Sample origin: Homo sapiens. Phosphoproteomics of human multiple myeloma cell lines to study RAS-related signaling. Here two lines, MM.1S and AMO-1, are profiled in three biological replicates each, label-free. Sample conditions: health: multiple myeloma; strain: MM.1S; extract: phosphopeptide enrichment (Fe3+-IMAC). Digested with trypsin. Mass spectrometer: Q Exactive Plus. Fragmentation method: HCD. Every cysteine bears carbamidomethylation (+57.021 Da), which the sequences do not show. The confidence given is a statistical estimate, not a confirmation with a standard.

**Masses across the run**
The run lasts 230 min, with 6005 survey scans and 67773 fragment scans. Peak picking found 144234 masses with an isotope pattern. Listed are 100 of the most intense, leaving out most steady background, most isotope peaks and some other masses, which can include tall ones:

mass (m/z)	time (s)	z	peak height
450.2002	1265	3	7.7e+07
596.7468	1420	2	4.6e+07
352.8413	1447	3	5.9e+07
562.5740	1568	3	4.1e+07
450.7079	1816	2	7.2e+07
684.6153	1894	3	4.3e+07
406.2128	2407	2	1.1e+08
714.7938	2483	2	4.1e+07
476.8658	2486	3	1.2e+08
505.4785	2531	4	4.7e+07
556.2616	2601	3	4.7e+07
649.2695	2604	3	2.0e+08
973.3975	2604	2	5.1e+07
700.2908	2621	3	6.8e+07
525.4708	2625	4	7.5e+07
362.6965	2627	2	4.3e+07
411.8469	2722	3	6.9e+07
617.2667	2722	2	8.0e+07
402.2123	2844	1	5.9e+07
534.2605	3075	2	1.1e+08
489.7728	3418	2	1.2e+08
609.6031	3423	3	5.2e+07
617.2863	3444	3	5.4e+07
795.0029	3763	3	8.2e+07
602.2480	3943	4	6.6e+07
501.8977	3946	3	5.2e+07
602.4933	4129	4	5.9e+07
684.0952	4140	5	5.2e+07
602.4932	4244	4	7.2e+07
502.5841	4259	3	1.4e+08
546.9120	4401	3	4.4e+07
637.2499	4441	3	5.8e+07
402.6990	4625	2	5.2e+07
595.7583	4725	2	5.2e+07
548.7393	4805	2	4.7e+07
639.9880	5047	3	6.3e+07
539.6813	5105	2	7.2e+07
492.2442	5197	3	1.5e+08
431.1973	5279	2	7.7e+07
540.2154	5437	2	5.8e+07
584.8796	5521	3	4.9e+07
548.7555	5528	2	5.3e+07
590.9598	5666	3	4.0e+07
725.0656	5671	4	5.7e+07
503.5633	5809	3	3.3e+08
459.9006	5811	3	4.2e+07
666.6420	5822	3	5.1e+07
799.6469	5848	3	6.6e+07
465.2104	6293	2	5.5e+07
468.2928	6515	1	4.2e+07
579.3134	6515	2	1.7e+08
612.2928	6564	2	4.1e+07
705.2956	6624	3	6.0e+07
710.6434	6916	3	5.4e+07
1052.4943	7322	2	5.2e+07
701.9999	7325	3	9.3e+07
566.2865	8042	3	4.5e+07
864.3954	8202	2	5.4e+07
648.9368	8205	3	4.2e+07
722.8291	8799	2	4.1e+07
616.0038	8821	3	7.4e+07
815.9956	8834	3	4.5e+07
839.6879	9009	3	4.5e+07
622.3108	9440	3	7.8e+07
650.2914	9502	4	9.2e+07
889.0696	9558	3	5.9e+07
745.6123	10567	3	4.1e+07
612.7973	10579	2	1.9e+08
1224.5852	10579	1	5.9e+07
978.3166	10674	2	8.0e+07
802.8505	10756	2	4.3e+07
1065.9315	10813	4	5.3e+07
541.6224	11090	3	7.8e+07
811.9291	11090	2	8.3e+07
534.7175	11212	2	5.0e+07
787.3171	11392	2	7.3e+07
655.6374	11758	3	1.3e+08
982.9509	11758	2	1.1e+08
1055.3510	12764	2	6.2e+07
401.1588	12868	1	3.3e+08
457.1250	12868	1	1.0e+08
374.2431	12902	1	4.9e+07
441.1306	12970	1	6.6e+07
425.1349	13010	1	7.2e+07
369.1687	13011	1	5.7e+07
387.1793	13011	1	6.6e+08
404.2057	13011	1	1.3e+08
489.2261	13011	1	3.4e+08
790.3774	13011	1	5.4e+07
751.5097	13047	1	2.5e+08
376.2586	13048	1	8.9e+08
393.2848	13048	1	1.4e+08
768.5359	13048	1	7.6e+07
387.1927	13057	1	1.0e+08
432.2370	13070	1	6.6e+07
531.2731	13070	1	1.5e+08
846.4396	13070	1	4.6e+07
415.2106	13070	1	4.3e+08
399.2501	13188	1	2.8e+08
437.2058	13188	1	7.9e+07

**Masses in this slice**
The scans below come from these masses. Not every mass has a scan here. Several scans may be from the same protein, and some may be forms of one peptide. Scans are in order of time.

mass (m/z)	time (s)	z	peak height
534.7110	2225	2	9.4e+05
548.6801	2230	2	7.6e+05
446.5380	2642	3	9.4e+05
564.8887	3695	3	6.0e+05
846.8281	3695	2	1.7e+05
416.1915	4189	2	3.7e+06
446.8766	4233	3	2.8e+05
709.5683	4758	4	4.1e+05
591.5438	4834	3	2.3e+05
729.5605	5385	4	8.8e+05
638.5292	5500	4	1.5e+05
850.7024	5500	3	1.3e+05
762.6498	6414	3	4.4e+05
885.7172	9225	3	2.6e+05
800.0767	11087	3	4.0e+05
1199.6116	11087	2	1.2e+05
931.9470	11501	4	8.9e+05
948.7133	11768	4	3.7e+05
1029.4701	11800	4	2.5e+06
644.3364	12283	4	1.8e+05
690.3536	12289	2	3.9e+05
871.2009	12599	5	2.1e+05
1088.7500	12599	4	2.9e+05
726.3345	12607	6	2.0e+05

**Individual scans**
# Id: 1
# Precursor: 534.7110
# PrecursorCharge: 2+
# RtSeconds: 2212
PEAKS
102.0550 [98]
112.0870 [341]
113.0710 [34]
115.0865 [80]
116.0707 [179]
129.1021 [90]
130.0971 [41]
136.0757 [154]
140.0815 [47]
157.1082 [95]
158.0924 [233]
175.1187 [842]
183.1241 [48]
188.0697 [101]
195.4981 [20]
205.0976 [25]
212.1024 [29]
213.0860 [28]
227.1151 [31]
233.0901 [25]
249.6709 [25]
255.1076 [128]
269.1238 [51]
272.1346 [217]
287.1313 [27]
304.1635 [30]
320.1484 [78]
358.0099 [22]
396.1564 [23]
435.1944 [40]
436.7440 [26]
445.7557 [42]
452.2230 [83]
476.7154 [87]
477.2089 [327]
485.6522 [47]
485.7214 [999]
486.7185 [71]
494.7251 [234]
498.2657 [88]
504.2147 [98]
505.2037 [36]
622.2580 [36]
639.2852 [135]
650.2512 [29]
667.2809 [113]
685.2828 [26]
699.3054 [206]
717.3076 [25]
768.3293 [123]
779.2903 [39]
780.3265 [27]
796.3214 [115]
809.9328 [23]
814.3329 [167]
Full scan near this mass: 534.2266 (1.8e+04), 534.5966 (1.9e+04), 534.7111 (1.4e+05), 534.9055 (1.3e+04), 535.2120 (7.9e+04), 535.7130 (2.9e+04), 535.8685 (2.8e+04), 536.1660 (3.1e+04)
Putative IDs:
1. RDYS(ph)YER 99%
Identified fragments: 175.1187 y1 | 304.1635 y2 | 272.1346 b2 | 435.1944 b3 | 157.1082 y1-H2O | 158.0924 y1-NH3 | 287.1313 y2-NH3 | 699.3054 y5-H3PO4 | 779.2903 y5-H2O | 814.3329 y6-H3PO4 | 255.1076 b2-NH3 | 504.2147 b4-H3PO4 | 667.2809 b5-H3PO4 | 796.3214 b6-H3PO4 | 485.7214 prec-H3PO4(2+) | 102.0550 E immonium | 112.0870 R-NH3 immonium | 136.0757 Y immonium

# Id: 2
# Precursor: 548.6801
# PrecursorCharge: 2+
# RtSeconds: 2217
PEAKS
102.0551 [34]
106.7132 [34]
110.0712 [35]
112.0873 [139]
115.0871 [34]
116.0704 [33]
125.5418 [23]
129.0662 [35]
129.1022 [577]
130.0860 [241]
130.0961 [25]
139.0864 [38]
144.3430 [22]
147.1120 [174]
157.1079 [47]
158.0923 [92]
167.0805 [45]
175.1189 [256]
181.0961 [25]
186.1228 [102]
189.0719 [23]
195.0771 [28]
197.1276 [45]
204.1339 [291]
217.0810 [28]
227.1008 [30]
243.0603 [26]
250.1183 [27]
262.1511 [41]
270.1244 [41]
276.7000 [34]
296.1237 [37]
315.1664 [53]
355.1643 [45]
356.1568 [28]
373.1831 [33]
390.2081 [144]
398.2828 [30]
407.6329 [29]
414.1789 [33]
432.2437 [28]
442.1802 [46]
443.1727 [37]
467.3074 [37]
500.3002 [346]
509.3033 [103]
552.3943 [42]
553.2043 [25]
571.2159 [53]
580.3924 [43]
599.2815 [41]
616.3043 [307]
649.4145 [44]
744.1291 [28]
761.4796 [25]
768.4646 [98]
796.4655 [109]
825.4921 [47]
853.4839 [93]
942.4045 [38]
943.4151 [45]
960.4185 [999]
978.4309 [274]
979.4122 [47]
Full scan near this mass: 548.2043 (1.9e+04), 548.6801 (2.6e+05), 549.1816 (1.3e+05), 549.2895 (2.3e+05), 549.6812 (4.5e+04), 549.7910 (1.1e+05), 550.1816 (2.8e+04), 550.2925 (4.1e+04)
Putative IDs:
1. QM(ox)S(ph)S(ph)PQSR 25%
2. another sequence or form 75%
Identified fragments: 175.1189 y1 | 262.1511 y2 | 390.2081 y3 | 157.1079 y1-H2O | 158.0923 y1-NH3 | 373.1831 y3-NH3 | 112.0873 R-NH3 immonium

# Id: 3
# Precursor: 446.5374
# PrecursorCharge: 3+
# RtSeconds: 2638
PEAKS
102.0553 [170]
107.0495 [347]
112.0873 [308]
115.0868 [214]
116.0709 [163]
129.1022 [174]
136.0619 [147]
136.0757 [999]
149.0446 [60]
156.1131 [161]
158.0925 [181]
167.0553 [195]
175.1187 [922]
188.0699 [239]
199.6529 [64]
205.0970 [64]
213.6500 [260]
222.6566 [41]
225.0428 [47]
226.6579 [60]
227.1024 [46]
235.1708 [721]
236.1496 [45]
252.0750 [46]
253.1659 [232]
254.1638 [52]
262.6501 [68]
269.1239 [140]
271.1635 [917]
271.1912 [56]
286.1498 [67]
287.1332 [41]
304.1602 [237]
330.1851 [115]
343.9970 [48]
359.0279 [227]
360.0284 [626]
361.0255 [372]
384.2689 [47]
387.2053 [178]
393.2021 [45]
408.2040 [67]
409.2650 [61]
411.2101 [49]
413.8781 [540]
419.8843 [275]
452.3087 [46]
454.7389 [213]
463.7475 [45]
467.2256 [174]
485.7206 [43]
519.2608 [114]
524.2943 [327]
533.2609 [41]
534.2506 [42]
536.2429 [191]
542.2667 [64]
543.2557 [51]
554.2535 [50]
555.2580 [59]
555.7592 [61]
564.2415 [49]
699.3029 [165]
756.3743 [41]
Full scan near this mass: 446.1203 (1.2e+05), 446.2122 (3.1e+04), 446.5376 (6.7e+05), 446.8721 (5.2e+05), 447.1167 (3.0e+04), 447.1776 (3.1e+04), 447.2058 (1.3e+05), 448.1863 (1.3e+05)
Putative IDs:
1. LRRDYS(ph)YER 99%
Identified fragments: 175.1187 y1 | 304.1602 y2 | 467.2256 y3 | 213.6500 b3(2+) | 271.1635 b4(2+) | 158.0925 y1-NH3 | 286.1498 y2-H2O | 287.1332 y2-NH3 | 536.2429 y4-H3PO4 | 699.3029 y5-H3PO4 | 485.7206 y7-H3PO4(2+) | 253.1659 b2-NH3 | 409.2650 b3-NH3 | 524.2943 b4-NH3 | 262.6501 b4-NH3(2+) | 387.2053 b6-H3PO4(2+) | 533.2609 b8-H3PO4(2+) | 413.8781 prec-H3PO4(3+) | 102.0553 E immonium | 112.0873 R-NH3 immonium | 136.0757 Y immonium

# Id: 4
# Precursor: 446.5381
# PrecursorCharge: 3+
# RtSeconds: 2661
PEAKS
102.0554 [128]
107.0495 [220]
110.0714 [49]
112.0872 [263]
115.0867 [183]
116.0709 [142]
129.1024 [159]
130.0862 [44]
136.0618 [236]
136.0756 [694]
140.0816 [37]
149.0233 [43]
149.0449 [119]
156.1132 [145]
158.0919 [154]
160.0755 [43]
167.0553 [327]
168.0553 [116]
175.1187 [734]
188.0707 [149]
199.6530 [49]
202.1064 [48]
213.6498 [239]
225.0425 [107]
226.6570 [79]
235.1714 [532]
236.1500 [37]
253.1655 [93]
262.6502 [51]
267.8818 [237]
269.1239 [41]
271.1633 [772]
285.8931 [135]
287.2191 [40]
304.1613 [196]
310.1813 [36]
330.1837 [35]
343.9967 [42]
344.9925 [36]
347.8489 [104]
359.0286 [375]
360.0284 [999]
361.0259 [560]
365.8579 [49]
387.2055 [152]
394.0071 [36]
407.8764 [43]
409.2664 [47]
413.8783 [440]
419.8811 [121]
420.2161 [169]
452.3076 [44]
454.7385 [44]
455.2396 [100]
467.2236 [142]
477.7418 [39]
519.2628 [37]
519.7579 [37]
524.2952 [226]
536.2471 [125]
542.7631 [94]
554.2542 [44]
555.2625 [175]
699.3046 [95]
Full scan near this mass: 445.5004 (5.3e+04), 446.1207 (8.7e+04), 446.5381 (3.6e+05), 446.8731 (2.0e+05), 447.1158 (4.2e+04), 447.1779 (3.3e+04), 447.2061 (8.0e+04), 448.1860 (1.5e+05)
The same precursor as scan 3 and at about the same time. Recurring here: scan 3's b3(2+), b4(2+), y1, y2 and y3.
Putative IDs:
1. LRRDYS(ph)YER 98%
Identified fragments: 175.1187 y1 | 304.1613 y2 | 467.2236 y3 | 213.6498 b3(2+) | 271.1633 b4(2+) | 158.0919 y1-NH3 | 536.2471 y4-H3PO4 | 699.3046 y5-H3PO4 | 253.1655 b2-NH3 | 409.2664 b3-NH3 | 524.2952 b4-NH3 | 262.6502 b4-NH3(2+) | 387.2055 b6-H3PO4(2+) | 413.8783 prec-H3PO4(3+) | 102.0554 E immonium | 112.0872 R-NH3 immonium | 136.0756 Y immonium

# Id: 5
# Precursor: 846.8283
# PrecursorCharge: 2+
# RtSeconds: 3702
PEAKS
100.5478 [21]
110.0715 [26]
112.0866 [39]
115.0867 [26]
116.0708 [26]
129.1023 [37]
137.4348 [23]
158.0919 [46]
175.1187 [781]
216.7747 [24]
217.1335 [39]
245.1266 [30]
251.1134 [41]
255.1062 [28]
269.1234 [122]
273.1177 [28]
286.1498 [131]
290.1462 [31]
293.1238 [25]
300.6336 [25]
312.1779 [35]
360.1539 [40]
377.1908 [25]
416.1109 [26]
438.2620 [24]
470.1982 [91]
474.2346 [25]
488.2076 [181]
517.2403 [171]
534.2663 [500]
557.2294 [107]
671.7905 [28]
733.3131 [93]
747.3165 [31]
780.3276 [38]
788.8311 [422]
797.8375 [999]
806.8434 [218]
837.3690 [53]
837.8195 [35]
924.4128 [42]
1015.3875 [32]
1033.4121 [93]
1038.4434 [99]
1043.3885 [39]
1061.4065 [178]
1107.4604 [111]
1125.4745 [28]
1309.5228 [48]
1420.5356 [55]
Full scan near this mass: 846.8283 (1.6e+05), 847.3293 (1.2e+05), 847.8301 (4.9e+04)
Putative IDs:
1. ERSDS(ph)GGSSSEPFDR 90%
2. ERS(ph)DSGGSSSEPFDR 10%
These differ only in where the modification sits.
Identified fragments (top candidate): 175.1187 y1 | 290.1462 y2 | 534.2663 y4 | 837.3690 y7 | 924.4128 y8 | 1038.4434 y10 | 286.1498 b2 | 488.2076 b4 | 158.0919 y1-NH3 | 273.1177 y2-NH3 | 517.2403 y4-NH3 | 733.3131 y6-NH3 | 1107.4604 y11-H3PO4 | 1309.5228 y13-H3PO4 | 269.1234 b2-NH3 | 470.1982 b4-H2O | 557.2294 b5-H3PO4 | 1061.4065 b11-H3PO4 | 797.8375 prec-H3PO4(2+) | 837.8195 prec-H2O(2+) | 217.1335 int PF-CO | 245.1266 int PF | 360.1539 int PFD | 112.0866 R-NH3 immonium

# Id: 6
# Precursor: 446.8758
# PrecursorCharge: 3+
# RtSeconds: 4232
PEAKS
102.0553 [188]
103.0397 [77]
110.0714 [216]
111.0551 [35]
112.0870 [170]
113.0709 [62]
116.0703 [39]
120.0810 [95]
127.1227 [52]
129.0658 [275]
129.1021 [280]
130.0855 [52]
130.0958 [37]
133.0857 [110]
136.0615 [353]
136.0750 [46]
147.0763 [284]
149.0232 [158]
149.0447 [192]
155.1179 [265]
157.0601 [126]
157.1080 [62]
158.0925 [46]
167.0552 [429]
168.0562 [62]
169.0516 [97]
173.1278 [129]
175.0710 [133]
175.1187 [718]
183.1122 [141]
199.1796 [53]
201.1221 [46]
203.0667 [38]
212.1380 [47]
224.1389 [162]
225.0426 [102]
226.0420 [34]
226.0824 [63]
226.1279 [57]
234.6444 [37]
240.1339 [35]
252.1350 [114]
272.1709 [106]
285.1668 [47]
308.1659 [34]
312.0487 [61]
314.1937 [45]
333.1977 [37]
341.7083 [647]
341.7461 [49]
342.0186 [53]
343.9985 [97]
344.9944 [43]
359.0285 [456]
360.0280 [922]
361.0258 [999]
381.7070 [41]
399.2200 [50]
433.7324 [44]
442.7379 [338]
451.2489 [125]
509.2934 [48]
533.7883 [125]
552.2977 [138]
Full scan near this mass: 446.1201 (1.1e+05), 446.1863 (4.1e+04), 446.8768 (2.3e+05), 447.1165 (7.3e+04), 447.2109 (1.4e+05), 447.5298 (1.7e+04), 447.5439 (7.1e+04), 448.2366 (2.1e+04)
Putative IDs:
1. SSS(ph)LSDLTHRR 85%
2. SSSLS(ph)DLTHRR 10%
These differ only in where the modification sits.
Identified fragments (top candidate): 175.1187 y1 | 234.6444 y3(2+) | 285.1668 y4(2+) | 341.7083 y5(2+) | 399.2200 y6(2+) | 442.7379 y7(2+) | 175.0710 b2 | 157.1080 y1-H2O | 158.0925 y1-NH3 | 314.1937 y2-NH3 | 451.2489 y3-NH3 | 226.1279 y3-NH3(2+) | 552.2977 y4-NH3 | 333.1977 y5-NH3(2+) | 433.7324 y7-H2O(2+) | 533.7883 y9-H3PO4(2+) | 157.0601 b2-H2O | 147.0763 a2 | 110.0714 H immonium | 112.0870 R-NH3 immonium

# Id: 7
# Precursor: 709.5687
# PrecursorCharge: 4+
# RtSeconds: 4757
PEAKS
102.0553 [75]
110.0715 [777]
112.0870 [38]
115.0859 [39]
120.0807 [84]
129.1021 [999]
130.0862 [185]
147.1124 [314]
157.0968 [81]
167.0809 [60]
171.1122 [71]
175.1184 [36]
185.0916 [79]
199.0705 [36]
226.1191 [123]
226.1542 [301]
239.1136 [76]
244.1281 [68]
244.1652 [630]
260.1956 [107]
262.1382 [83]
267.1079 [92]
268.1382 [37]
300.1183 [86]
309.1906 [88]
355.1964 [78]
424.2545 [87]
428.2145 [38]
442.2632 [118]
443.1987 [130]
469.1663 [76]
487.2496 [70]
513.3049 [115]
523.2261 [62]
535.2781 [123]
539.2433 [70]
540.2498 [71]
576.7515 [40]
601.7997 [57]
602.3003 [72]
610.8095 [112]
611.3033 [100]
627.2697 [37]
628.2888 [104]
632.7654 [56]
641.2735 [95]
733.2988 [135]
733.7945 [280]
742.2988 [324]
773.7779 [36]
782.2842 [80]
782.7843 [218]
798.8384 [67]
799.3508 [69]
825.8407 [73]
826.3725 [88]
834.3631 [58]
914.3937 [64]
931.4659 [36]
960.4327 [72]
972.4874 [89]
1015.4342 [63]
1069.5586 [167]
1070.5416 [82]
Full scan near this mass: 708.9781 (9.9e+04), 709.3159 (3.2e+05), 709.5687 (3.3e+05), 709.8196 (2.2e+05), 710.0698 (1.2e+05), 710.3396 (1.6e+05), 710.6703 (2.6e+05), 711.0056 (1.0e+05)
Putative IDs:
1. QRGS(ph)ETGSETHESDLAPSDKEAPTPK at M+1 50%
2. QRGSETGS(ph)ETHESDLAPSDKEAPTPK at M+1 25%
3. QRGSET(ph)GSETHESDLAPSDKEAPTPK at M+1 15%
4. QRGSETGSET(ph)HESDLAPSDKEAPTPK at M+1 5%
These differ only in where the modification sits.
Identified fragments (top candidate): 147.1124 y1 | 244.1652 y2 | 442.2632 y4 | 513.3049 y5 | 972.4874 y9 | 1069.5586 y10 | 535.2781 y10(2+) | 733.7945 b13(2+) | 129.1021 y1-H2O | 130.0862 y1-NH3 | 226.1542 y2-H2O | 424.2545 y4-H2O | 268.1382 b2-NH3 | 540.2498 b5-H3PO4 | 914.3937 b9-H3PO4 | 1015.4342 b10-H3PO4 | 576.7515 b11-H3PO4(2+) | 641.2735 b12-H3PO4(2+) | 742.2988 b14-H3PO4(2+) | 782.2842 b14-H2O(2+) | 782.7843 b14-NH3(2+) | 798.8384 b15-H3PO4(2+) | 834.3631 b16-H3PO4(2+) | 157.0968 int PS-CO | 167.0809 int PS-H2O | 185.0916 int PS | 239.1136 int TH | 244.1281 int DK | 267.1079 int HE | 300.1183 int PSD | 428.2145 int PSDK | 469.1663 int HESD | 628.2888 int PSDKEA | 102.0553 E immonium | 110.0715 H immonium | 112.0870 R-NH3 immonium

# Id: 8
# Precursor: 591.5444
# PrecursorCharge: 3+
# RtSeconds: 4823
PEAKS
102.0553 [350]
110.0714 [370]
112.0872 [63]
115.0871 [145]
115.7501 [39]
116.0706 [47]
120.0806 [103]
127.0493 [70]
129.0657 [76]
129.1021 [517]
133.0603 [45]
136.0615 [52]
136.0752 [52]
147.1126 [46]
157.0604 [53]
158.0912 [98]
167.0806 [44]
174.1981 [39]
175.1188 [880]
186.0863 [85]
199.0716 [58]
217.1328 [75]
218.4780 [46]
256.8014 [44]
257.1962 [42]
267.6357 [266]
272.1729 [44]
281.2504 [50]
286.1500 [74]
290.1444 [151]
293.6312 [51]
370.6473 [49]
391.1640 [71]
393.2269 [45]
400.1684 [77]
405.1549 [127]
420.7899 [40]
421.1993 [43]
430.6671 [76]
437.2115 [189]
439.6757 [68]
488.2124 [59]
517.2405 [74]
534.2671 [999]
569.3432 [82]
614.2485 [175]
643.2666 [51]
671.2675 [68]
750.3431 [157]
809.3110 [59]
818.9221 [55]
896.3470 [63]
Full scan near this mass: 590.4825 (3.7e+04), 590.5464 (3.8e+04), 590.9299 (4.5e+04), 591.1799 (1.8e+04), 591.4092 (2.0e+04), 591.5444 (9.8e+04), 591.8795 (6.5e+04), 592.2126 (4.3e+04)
Putative IDs:
1. ERSDS(ph)GGS(ph)SSEPFDR 35%
2. ERSDS(ph)GGSS(ph)SEPFDR 35%
3. ERSDSGGS(ph)S(ph)SEPFDR 15%
4. ERS(ph)DSGGS(ph)SSEPFDR 5%
These differ only in where the modification sits.
Identified fragments (top candidate): 175.1188 y1 | 290.1444 y2 | 437.2115 y3 | 534.2671 y4 | 267.6357 y4(2+) | 750.3431 y6 | 286.1500 b2 | 488.2124 b4 | 158.0912 y1-NH3 | 517.2405 y4-NH3 | 614.2485 b6-H3PO4 | 671.2675 b7-H3PO4 | 102.0553 a1 | 112.0872 R-NH3 immonium | 120.0806 F immonium

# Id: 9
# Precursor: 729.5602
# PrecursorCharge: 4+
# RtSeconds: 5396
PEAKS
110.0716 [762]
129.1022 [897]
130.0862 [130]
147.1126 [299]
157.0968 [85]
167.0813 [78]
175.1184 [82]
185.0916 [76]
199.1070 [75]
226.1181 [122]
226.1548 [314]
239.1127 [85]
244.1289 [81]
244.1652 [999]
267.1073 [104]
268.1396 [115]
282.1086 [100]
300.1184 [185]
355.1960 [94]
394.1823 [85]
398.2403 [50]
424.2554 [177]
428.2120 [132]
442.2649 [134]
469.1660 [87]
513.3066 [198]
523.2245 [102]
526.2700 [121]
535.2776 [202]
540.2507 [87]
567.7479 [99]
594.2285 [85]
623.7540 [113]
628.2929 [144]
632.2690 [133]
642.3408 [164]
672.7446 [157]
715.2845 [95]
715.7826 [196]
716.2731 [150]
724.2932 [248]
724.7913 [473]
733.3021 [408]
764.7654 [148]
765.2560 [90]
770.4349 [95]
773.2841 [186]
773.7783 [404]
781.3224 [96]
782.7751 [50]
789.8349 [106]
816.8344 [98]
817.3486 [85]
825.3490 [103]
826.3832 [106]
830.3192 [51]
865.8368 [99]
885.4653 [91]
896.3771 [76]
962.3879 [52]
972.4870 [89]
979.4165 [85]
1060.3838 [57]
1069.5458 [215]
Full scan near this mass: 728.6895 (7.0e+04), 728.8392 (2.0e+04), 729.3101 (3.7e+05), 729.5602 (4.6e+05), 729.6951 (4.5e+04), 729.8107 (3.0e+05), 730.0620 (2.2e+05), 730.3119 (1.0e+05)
Putative IDs:
1. QRGS(ph)ETGS(ph)ETHESDLAPSDKEAPTPK at M+1 15%
2. QRGS(ph)ETGSETHES(ph)DLAPSDKEAPTPK at M+1 10%
3. QRGS(ph)ET(ph)GSETHESDLAPSDKEAPTPK at M+1 10%
4. QRGSETGS(ph)ETHES(ph)DLAPSDKEAPTPK at M+1 10%
5. another sequence or form 55%
These differ only in where the modification sits.
Identified fragments (top candidate): 147.1126 y1 | 244.1652 y2 | 442.2649 y4 | 513.3066 y5 | 642.3408 y6 | 770.4349 y7 | 885.4653 y8 | 972.4870 y9 | 1069.5458 y10 | 535.2776 y10(2+) | 773.7783 b13(2+) | 129.1022 y1-H2O | 130.0862 y1-NH3 | 226.1548 y2-H2O | 424.2554 y4-H2O | 526.2700 y10-H2O(2+) | 268.1396 b2-NH3 | 540.2507 b5-H3PO4 | 764.7654 b13-H2O(2+) | 765.2560 b13-NH3(2+) | 157.0968 int PS-CO | 167.0813 int PS-H2O | 185.0916 int PS | 199.1070 int PT | 239.1127 int TH | 244.1289 int DK | 267.1073 int HE | 282.1086 int PSD-H2O | 300.1184 int PSD | 428.2120 int PSDK | 469.1660 int HESD | 628.2929 int PSDKEA | 110.0716 H immonium

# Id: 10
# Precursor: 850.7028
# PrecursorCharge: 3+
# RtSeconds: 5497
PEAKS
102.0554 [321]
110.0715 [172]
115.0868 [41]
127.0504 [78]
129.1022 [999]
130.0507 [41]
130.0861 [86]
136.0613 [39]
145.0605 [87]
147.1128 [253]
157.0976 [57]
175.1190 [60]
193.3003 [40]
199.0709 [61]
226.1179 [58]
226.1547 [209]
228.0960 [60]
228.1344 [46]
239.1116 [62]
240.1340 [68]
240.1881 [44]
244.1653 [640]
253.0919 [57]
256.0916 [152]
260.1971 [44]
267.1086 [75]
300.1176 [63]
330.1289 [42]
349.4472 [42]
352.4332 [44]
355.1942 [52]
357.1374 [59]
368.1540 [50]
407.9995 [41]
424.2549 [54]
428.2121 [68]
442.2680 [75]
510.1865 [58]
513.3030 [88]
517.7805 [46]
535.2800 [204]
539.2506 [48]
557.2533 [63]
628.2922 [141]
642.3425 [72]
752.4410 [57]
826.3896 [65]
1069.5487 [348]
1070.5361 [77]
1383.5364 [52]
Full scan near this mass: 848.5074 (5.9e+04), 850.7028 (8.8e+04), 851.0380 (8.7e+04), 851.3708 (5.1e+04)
Putative IDs:
1. GS(ph)ETGSETHESDLAPSDKEAPTPK 25%
2. GSETGSETHES(ph)DLAPSDKEAPTPK 20%
3. GSETGS(ph)ETHESDLAPSDKEAPTPK 20%
4. GSETGSET(ph)HESDLAPSDKEAPTPK 10%
5. another sequence or form 25%
These differ only in where the modification sits.
Identified fragments (top candidate): 147.1128 y1 | 244.1653 y2 | 442.2680 y4 | 513.3030 y5 | 642.3425 y6 | 1069.5487 y10 | 535.2800 y10(2+) | 129.1022 y1-H2O | 130.0861 y1-NH3 | 226.1547 y2-H2O | 424.2549 y4-H2O | 127.0504 b2-H3PO4 | 256.0916 b3-H3PO4 | 357.1374 b4-H3PO4 | 145.0605 int GS | 239.1116 int TH | 267.1086 int HE | 300.1176 int PSD | 368.1540 int ETH | 428.2121 int PSDK | 557.2533 int PSDKE | 628.2922 int PSDKEA | 102.0554 E immonium | 110.0715 H immonium

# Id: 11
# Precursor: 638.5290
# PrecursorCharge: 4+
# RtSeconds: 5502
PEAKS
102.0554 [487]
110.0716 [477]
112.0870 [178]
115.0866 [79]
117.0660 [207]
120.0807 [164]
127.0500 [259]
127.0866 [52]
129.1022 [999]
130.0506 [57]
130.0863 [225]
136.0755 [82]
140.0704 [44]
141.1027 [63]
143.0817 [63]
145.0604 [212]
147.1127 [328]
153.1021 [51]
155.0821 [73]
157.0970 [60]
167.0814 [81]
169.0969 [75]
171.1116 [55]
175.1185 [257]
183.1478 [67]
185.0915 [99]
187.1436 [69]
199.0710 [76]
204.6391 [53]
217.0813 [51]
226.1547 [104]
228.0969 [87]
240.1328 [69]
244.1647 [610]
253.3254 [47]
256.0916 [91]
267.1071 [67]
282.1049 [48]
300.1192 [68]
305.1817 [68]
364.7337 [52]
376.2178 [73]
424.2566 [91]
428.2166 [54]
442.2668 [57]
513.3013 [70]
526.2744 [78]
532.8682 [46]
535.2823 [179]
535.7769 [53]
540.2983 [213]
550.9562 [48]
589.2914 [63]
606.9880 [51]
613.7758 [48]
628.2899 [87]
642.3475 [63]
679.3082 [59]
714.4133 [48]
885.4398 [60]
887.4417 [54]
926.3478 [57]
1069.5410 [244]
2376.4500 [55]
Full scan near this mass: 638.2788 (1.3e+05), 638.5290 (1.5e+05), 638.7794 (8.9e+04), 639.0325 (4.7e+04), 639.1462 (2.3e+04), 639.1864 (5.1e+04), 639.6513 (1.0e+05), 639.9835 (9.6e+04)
Putative IDs:
1. GSETGS(ph)ETHESDLAPSDKEAPTPK at M+1 30%
2. GSETGSETHES(ph)DLAPSDKEAPTPK at M+1 25%
3. GSETGSET(ph)HESDLAPSDKEAPTPK at M+1 15%
4. GSET(ph)GSETHESDLAPSDKEAPTPK at M+1 10%
5. another sequence or form 20%
These differ only in where the modification sits.
Identified fragments (top candidate): 147.1127 y1 | 244.1647 y2 | 442.2668 y4 | 513.3013 y5 | 642.3475 y6 | 1069.5410 y10 | 535.2823 y10(2+) | 145.0604 b2 | 129.1022 y1-H2O | 130.0863 y1-NH3 | 226.1547 y2-H2O | 424.2566 y4-H2O | 526.2744 y10-H2O(2+) | 127.0500 b2-H2O | 256.0916 b3-H2O | 117.0660 a2 | 613.7758 prec-H3PO4(4+) | 300.1192 int PSD | 428.2166 int PSDK | 628.2899 int PSDKEA | 102.0554 E immonium | 110.0716 H immonium

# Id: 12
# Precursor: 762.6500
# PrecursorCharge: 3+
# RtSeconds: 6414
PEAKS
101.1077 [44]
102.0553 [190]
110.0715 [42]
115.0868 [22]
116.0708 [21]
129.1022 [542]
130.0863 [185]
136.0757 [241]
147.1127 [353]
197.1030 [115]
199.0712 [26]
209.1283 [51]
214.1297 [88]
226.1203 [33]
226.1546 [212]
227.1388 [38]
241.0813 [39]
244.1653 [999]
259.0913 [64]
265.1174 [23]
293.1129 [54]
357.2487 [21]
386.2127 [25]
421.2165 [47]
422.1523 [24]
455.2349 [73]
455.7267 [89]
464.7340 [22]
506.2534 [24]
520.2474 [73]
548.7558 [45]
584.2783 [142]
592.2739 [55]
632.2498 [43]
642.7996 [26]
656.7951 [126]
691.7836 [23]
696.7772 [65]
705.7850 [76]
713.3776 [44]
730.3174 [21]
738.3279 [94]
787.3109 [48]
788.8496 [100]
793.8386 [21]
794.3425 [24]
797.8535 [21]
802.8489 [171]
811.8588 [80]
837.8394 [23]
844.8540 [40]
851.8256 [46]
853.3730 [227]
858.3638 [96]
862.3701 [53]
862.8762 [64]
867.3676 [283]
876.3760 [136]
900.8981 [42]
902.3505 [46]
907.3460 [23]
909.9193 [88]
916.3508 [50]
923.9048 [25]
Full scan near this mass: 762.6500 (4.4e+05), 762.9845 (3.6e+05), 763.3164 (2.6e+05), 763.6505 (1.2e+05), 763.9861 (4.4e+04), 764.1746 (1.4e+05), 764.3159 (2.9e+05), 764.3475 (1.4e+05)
Putative IDs:
1. GRTAS(ph)ETRSEGSEY(ph)EEIPK 50%
2. GRTAS(ph)ETRSEGS(ph)EYEEIPK 10%
3. GRTASET(ph)RSEGS(ph)EYEEIPK 10%
4. GRTASETRS(ph)EGS(ph)EYEEIPK 5%
5. another sequence or form 25%
These differ only in where the modification sits.
Identified fragments (top candidate): 147.1127 y1 | 244.1653 y2 | 357.2487 y3 | 858.3638 y6 | 802.8489 y13(2+) | 867.3676 y14(2+) | 214.1297 b2 | 386.2127 b4 | 129.1022 y1-H2O | 130.0863 y1-NH3 | 226.1546 y2-H2O | 227.1388 y2-NH3 | 793.8386 y13-H2O(2+) | 197.1030 b2-NH3 | 455.2349 b5-H3PO4 | 584.2783 b6-H3PO4 | 421.2165 b8-H3PO4(2+) | 464.7340 b9-H3PO4(2+) | 705.7850 b13-H2O(2+) | 787.3109 b14-H3PO4(2+) | 916.3508 b16-H3PO4(2+) | 241.0813 int EE-H2O | 259.0913 int EE | 101.1077 K immonium | 102.0553 E immonium | 136.0757 Y immonium | 794.3425 y13-H2O(2+) iso1

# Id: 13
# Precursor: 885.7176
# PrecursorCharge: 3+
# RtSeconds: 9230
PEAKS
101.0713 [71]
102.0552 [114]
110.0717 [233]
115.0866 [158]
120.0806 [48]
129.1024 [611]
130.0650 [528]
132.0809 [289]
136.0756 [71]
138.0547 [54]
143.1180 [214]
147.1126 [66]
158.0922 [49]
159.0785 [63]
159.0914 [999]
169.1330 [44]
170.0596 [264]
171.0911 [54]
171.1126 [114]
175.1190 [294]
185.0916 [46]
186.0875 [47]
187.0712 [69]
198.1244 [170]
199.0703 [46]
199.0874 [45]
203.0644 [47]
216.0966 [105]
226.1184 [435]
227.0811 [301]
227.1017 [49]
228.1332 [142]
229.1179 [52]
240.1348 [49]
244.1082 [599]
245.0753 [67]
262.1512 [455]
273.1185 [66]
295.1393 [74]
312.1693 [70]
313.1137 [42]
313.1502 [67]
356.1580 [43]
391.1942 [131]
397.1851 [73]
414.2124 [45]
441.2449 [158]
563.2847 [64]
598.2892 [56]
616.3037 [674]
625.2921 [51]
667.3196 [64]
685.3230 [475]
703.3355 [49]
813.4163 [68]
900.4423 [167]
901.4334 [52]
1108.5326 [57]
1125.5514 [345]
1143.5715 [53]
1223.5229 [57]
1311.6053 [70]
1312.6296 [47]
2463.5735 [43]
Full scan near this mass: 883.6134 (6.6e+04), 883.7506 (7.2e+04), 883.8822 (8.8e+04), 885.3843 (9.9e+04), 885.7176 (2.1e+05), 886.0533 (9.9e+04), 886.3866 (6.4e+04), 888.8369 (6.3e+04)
Putative IDs:
1. WGLGLDDEGSSQGEPQSKS(ph)PQESR at M+1 85%
2. another sequence or form 15%
Identified fragments: 175.1190 y1 | 262.1512 y2 | 391.1942 y3 | 616.3037 y5 | 244.1082 b2 | 414.2124 b4 | 158.0922 y1-NH3 | 598.2892 y5-H2O | 685.3230 y6-H3PO4 | 813.4163 y7-H3PO4 | 563.2847 y10-H3PO4(2+) | 143.1180 int GL-CO | 171.1126 int GL | 186.0875 int QG | 187.0712 int EG | 198.1244 int PQ-CO | 216.0966 int SQ | 226.1184 int PQ | 227.1017 int EP | 228.1332 int GLG | 229.1179 int LD | 245.0753 int DE | 273.1185 int SQG | 295.1393 int PQS-H2O | 313.1502 int PQS | 441.2449 int PQSK | 101.0713 Q immonium | 102.0552 E immonium | 159.0914 W immonium

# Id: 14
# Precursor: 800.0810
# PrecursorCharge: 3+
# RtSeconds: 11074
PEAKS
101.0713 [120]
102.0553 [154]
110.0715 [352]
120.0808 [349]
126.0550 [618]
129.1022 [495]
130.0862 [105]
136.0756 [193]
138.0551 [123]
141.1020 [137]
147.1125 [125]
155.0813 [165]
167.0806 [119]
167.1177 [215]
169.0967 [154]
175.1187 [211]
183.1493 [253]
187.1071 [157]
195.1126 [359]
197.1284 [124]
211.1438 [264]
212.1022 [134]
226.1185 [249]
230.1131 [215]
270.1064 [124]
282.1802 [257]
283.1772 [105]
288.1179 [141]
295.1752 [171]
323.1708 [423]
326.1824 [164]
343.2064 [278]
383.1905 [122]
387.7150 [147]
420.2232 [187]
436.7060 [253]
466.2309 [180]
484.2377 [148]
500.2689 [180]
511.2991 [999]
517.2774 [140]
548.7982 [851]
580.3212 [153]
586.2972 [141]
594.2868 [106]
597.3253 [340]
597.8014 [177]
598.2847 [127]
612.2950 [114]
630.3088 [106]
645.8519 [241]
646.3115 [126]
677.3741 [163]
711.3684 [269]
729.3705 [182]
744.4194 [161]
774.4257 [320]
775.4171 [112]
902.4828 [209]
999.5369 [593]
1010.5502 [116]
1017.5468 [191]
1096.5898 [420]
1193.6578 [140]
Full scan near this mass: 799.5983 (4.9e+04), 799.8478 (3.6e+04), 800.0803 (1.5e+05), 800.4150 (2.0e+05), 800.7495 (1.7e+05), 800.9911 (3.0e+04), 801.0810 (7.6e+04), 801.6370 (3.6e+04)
Putative IDs:
1. EGTLTQVPLAPPPPGAPPS(ph)PAPAR 99%
Identified fragments: 175.1187 y1 | 343.2064 y3 | 511.2991 y5 | 436.7060 y8(2+) | 646.3115 y13(2+) | 288.1179 b3 | 630.3088 b6 | 729.3705 b7 | 1010.5502 b10 | 326.1824 y3-NH3 | 580.3212 y6-H3PO4 | 677.3741 y7-H3PO4 | 774.4257 y8-H3PO4 | 387.7150 y8-H3PO4(2+) | 902.4828 y10-H3PO4 | 999.5369 y11-H3PO4 | 500.2689 y11-H3PO4(2+) | 1096.5898 y12-H3PO4 | 548.7982 y12-H3PO4(2+) | 1193.6578 y13-H3PO4 | 597.3253 y13-H3PO4(2+) | 645.8519 y14-H3PO4(2+) | 270.1064 b3-H2O | 383.1905 b4-H2O | 484.2377 b5-H2O | 612.2950 b6-H2O | 711.3684 b7-H2O | 102.0553 a1 | 141.1020 int AP-CO | 155.0813 int PG | 167.1177 int PP-CO | 169.0967 int AP | 183.1493 int PL-CO | 195.1126 int PP | 197.1284 int VP | 211.1438 int PL | 212.1022 int TQ-H2O | 226.1185 int PGA | 230.1131 int TQ | 282.1802 int PLA | 323.1708 int PPGA | 420.2232 int PPPGA | 517.2774 int PPPPGA | 101.0713 Q immonium

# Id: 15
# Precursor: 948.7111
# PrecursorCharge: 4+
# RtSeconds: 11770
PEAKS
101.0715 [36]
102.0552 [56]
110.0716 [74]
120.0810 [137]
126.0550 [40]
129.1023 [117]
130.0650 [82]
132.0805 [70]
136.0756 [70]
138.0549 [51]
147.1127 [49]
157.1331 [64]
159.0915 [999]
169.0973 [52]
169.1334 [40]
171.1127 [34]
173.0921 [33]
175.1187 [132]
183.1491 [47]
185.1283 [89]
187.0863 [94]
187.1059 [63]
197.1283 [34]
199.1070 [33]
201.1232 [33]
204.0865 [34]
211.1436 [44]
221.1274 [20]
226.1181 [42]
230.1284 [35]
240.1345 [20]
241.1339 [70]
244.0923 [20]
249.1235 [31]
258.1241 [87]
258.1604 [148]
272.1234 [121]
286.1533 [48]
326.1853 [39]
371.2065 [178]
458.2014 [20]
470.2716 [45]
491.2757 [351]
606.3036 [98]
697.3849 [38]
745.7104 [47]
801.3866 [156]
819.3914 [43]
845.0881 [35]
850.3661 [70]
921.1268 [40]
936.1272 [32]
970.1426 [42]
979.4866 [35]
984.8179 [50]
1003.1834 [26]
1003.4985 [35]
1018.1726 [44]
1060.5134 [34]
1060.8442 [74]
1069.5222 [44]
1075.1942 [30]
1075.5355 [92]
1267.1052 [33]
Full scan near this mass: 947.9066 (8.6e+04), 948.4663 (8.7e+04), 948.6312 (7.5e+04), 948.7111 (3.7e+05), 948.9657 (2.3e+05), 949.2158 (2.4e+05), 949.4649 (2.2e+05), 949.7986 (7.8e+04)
Putative IDs:
1. LAWVGDVFTATPAEPRPLTS(ph)PLRQAADEDDKGMR at M+1 55%
2. LAWVGDVFTAT(ph)PAEPRPLTSPLRQAADEDDKGMR at M+1 25%
3. LAWVGDVFTATPAEPRPLT(ph)SPLRQAADEDDKGMR at M+1 5%
4. another sequence or form 15%
These differ only in where the modification sits.
Identified fragments (top candidate): 175.1187 y1 | 491.2757 y4 | 606.3036 y5 | 850.3661 y7 | 801.3866 y14(2+) | 1267.1052 y22(2+) | 185.1283 b2 | 371.2065 b3 | 470.2716 b4 | 157.1331 a2 | 169.0973 int PA | 171.1127 int TP-CO | 173.0921 int TA | 183.1491 int PL-CO | 199.1070 int TP | 211.1436 int PL | 221.1274 int FT-CO | 230.1284 int AW-CO | 249.1235 int FT | 258.1241 int AW | 258.1604 int WV-CO | 272.1234 int VGD | 286.1533 int WV | 458.2014 int WVGD | 101.0715 Q immonium | 102.0552 E immonium | 120.0810 F immonium | 159.0915 W immonium

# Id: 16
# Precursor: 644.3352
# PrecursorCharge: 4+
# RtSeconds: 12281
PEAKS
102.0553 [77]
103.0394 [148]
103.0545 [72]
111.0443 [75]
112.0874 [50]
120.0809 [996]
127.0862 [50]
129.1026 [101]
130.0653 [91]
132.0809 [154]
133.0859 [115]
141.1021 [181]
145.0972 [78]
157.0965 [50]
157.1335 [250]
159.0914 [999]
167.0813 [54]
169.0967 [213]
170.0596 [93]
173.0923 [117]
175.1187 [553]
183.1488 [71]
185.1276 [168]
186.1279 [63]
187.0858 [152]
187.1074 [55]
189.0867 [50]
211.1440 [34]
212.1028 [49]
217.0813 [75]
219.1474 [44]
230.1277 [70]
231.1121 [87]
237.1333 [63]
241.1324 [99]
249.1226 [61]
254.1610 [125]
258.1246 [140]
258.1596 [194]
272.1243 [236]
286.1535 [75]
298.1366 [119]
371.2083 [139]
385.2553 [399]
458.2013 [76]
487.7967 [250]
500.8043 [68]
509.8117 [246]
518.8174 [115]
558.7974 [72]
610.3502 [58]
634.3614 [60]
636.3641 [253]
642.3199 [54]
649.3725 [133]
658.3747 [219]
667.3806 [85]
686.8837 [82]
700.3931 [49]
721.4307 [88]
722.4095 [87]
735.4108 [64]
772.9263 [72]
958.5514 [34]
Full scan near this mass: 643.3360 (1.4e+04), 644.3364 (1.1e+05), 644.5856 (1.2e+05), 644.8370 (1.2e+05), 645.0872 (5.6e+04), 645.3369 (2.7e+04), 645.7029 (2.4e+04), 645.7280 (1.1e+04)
Putative IDs:
1. LAWVGDVFTATPAEPRPLTS(ph)PLR 75%
2. LAWVGDVFTATPAEPRPLT(ph)SPLR 15%
3. another sequence or form 10%
These differ only in where the modification sits.
Identified fragments (top candidate): 175.1187 y1 | 385.2553 y3 | 558.7974 y9(2+) | 185.1276 b2 | 371.2083 b3 | 642.3199 b6 | 509.8117 y9-H3PO4(2+) | 658.3747 y12-H3PO4(2+) | 157.1335 a2 | 129.1026 int VG-CO | 141.1021 int PA-CO | 145.0972 int TA-CO | 157.0965 int VG | 169.0967 int PA | 173.0923 int TA | 183.1488 int PL-CO | 211.1440 int PL | 230.1277 int AW-CO | 231.1121 int FT-H2O | 249.1226 int FT | 254.1610 int PR | 258.1246 int AW | 258.1596 int WV-CO | 272.1243 int VGD | 286.1535 int WV | 298.1366 int PAE | 458.2013 int WVGD | 102.0553 E immonium | 112.0874 R-NH3 immonium | 120.0809 F immonium | 159.0914 W immonium

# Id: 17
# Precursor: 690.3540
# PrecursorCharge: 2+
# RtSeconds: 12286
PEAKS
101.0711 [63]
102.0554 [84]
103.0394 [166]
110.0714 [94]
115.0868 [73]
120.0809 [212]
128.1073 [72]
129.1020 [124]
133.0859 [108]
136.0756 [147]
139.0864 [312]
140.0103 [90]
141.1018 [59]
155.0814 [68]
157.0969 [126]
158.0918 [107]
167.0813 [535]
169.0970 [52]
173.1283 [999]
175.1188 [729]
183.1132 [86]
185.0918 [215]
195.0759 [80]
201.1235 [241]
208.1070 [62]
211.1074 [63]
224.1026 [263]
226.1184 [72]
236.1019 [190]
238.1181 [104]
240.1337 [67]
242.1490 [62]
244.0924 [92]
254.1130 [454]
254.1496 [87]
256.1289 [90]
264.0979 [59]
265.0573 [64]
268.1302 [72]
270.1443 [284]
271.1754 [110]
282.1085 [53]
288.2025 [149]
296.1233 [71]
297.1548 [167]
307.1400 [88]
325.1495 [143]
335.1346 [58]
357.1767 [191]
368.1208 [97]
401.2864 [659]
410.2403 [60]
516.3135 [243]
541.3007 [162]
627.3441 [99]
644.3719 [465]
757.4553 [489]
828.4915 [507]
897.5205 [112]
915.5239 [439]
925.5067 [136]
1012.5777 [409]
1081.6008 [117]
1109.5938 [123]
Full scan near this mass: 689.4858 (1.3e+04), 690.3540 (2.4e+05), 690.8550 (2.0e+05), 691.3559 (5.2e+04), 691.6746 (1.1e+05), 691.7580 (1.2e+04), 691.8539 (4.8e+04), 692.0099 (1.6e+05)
Putative IDs:
1. SIS(ph)PSALQDLLR 99%
Identified fragments: 175.1188 y1 | 288.2025 y2 | 401.2864 y3 | 516.3135 y4 | 644.3719 y5 | 757.4553 y6 | 828.4915 y7 | 915.5239 y8 | 1012.5777 y9 | 201.1235 b2 | 368.1208 b3 | 158.0918 y1-NH3 | 271.1754 y2-NH3 | 627.3441 y5-NH3 | 897.5205 y8-H2O | 1081.6008 y10-H3PO4 | 541.3007 y10-H3PO4(2+) | 183.1132 b2-H2O | 270.1443 b3-H3PO4 | 173.1283 a2 | 157.0969 int PS-CO | 167.0813 int PS-H2O | 185.0918 int PS | 238.1181 int PSA-H2O | 242.1490 int LQ | 244.0924 int QD | 256.1289 int PSA | 265.0573 int S(ph)P | 357.1767 int LQD | 101.0711 Q immonium

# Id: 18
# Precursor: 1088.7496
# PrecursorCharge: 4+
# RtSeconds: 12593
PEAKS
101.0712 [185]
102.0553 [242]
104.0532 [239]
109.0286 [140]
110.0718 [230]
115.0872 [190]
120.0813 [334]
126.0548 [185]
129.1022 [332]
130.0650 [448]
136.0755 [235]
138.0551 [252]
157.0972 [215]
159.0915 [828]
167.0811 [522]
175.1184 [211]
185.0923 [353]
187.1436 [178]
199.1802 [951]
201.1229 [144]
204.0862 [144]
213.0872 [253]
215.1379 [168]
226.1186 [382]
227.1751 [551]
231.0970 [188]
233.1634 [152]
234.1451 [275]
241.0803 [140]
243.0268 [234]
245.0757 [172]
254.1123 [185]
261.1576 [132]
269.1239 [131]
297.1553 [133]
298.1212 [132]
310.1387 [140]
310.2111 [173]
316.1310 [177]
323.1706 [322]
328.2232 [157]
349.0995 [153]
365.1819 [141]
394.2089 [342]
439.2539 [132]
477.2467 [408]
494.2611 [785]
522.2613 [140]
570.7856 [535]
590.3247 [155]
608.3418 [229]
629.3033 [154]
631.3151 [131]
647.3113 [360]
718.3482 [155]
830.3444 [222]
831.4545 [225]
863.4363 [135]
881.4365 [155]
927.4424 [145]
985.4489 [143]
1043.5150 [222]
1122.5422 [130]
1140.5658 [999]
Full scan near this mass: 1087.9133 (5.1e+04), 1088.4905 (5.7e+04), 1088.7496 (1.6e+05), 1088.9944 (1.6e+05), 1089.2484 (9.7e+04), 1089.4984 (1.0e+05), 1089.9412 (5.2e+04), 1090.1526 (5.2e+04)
Putative IDs:
1. LITEPPQATLWS(ph)PSMVCGMTTPPTS(ph)PGNVPPDLSHPYSK at M+1 20%
2. LITEPPQAT(ph)LWSPSMVCGMTTPPTS(ph)PGNVPPDLSHPYSK at M+1 5%
3. LITEPPQATLWS(ph)PSMVCGMTTPPT(ph)SPGNVPPDLSHPYSK at M+1 5%
4. another sequence or form 70%
These differ only in where the modification sits.
Identified fragments (top candidate): 234.1451 y2 | 494.2611 y4 | 631.3151 y5 | 718.3482 y6 | 1043.5150 y9 | 522.2613 y9(2+) | 1140.5658 y10 | 570.7856 y10(2+) | 985.4489 y18(2+) | 227.1751 b2 | 328.2232 b3 | 129.1022 y1-H2O | 310.2111 b3-H2O | 439.2539 b4-H2O | 199.1802 a2 | 157.0972 int PS-CO | 167.0811 int PS-H2O | 185.0923 int PS | 187.1436 int IT-CO | 201.1229 int LS | 213.0872 int PD | 215.1379 int IT | 226.1186 int PQ | 231.0970 int TE | 269.1239 int PGN | 297.1553 int PQA | 298.1212 int PSM-H2O | 310.1387 int PPD | 316.1310 int PSM | 323.1706 int PPQ | 349.0995 int CGM | 394.2089 int PPQA | 608.3418 int PPQATL | 647.3113 int PPDLSH | 101.0712 Q immonium | 102.0553 E immonium | 104.0532 M immonium | 110.0718 H immonium | 136.0755 Y immonium | 159.0915 W immonium

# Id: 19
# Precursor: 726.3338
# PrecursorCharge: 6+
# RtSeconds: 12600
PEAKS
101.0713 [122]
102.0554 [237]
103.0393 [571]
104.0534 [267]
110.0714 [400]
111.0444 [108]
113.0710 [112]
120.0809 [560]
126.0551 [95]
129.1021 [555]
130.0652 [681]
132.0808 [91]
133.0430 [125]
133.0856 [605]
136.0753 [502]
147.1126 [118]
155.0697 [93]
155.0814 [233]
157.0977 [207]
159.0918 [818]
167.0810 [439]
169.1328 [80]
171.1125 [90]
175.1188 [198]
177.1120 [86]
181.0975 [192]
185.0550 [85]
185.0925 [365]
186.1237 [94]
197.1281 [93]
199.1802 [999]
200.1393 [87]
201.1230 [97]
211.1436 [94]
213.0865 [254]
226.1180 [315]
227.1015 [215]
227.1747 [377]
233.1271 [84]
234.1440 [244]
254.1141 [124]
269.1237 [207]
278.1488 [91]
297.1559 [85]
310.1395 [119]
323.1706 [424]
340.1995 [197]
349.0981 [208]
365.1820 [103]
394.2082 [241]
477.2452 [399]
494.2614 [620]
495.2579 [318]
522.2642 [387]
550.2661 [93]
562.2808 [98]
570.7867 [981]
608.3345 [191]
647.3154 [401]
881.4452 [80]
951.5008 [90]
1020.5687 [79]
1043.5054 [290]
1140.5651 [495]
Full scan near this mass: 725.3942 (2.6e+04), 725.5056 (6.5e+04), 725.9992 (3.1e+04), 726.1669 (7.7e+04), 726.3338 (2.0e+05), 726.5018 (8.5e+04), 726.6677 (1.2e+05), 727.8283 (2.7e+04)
Putative IDs: no peptide assigned

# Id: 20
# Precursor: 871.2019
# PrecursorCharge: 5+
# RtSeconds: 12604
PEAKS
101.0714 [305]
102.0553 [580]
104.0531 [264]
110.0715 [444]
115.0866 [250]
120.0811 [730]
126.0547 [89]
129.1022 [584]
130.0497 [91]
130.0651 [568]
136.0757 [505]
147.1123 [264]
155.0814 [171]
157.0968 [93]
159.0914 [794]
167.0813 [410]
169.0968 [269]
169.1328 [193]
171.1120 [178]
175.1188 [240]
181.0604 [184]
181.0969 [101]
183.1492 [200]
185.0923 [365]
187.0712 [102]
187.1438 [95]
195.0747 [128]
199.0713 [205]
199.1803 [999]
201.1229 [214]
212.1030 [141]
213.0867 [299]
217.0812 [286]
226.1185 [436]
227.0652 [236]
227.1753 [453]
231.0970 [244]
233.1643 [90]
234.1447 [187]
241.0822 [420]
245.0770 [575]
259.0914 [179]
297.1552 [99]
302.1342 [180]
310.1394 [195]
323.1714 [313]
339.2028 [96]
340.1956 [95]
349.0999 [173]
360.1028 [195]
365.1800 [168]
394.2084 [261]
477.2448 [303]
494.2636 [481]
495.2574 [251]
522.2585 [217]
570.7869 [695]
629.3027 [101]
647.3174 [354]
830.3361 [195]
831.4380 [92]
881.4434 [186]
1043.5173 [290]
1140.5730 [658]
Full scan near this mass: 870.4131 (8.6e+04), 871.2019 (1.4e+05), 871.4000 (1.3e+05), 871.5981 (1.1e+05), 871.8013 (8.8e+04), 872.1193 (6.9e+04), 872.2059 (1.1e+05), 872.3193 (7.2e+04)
Putative IDs: no confident match

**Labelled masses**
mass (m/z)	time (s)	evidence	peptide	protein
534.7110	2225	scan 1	RDYS(ph)YER	PRRC2A
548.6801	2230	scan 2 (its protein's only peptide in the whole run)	QM(ox)S(ph)S(ph)PQSR (only a guess)	PDC, if the peptide is right (rests on one peptide)
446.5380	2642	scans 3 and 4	LRRDYS(ph)YER	PRRC2A
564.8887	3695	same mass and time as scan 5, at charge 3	ERSDS(ph)GGSSSEPFDR (site uncertain)	PRRC2A
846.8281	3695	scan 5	ERSDS(ph)GGSSSEPFDR (site uncertain)	PRRC2A
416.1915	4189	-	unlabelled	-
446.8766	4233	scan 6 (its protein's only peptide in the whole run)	SSS(ph)LSDLTHRR (site uncertain)	EEIG1 (rests on one peptide)
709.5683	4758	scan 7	QRGS(ph)ETGSETHESDLAPSDKEAPTPK at M+1 (site uncertain)	PRRC2A
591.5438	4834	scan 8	ERSDS(ph)GGS(ph)SSEPFDR (site uncertain)	PRRC2A
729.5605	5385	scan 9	QRGS(ph)ETGS(ph)ETHESDLAPSDKEAPTPK at M+1 (only a guess)	PRRC2A, if the peptide is right
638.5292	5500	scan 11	GSETGS(ph)ETHESDLAPSDKEAPTPK at M+1 (site uncertain)	PRRC2A
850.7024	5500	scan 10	GS(ph)ETGSETHESDLAPSDKEAPTPK (only a guess)	PRRC2A, if the peptide is right
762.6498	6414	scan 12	GRTAS(ph)ETRSEGSEY(ph)EEIPK (uncertain)	PRRC2A, if the peptide is right
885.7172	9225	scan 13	WGLGLDDEGSSQGEPQSKS(ph)PQESR at M+1	CREBBP
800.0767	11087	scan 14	EGTLTQVPLAPPPPGAPPS(ph)PAPAR	PRRC2A
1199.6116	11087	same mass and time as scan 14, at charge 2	EGTLTQVPLAPPPPGAPPS(ph)PAPAR	PRRC2A
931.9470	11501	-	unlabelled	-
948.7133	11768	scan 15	LAWVGDVFTATPAEPRPLTS(ph)PLRQAADEDDKGMR at M+1 (site uncertain)	PRRC2A
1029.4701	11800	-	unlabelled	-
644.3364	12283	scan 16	LAWVGDVFTATPAEPRPLTS(ph)PLR (site uncertain)	PRRC2A
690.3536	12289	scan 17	SIS(ph)PSALQDLLR	CREBBP
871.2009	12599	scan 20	unlabelled	-
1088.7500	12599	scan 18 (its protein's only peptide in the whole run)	LITEPPQATLWS(ph)PSMVCGMTTPPTS(ph)PGNVPPDLSHPYSK at M+1 (only a guess)	TSC1, if the peptide is right (rests on one peptide)
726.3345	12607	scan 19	unlabelled	-

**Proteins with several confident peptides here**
- Scans 1, 3, 4, 5, 7, 8, 11, 14, 15 and 16: 8 peptides of Protein PRRC2A (PRRC2A, P48634). These scans cover residues 757-771, 789-822, 1009-1017 and 1103-1152 of its 2157 residues. Scans 9, 10 and 12 may belong here too.
- Scans 13 and 17: 2 peptides of CREB-binding protein (CREBBP, Q92793). These scans cover residues 1745-1768 and 2061-2072 of its 2442 residues.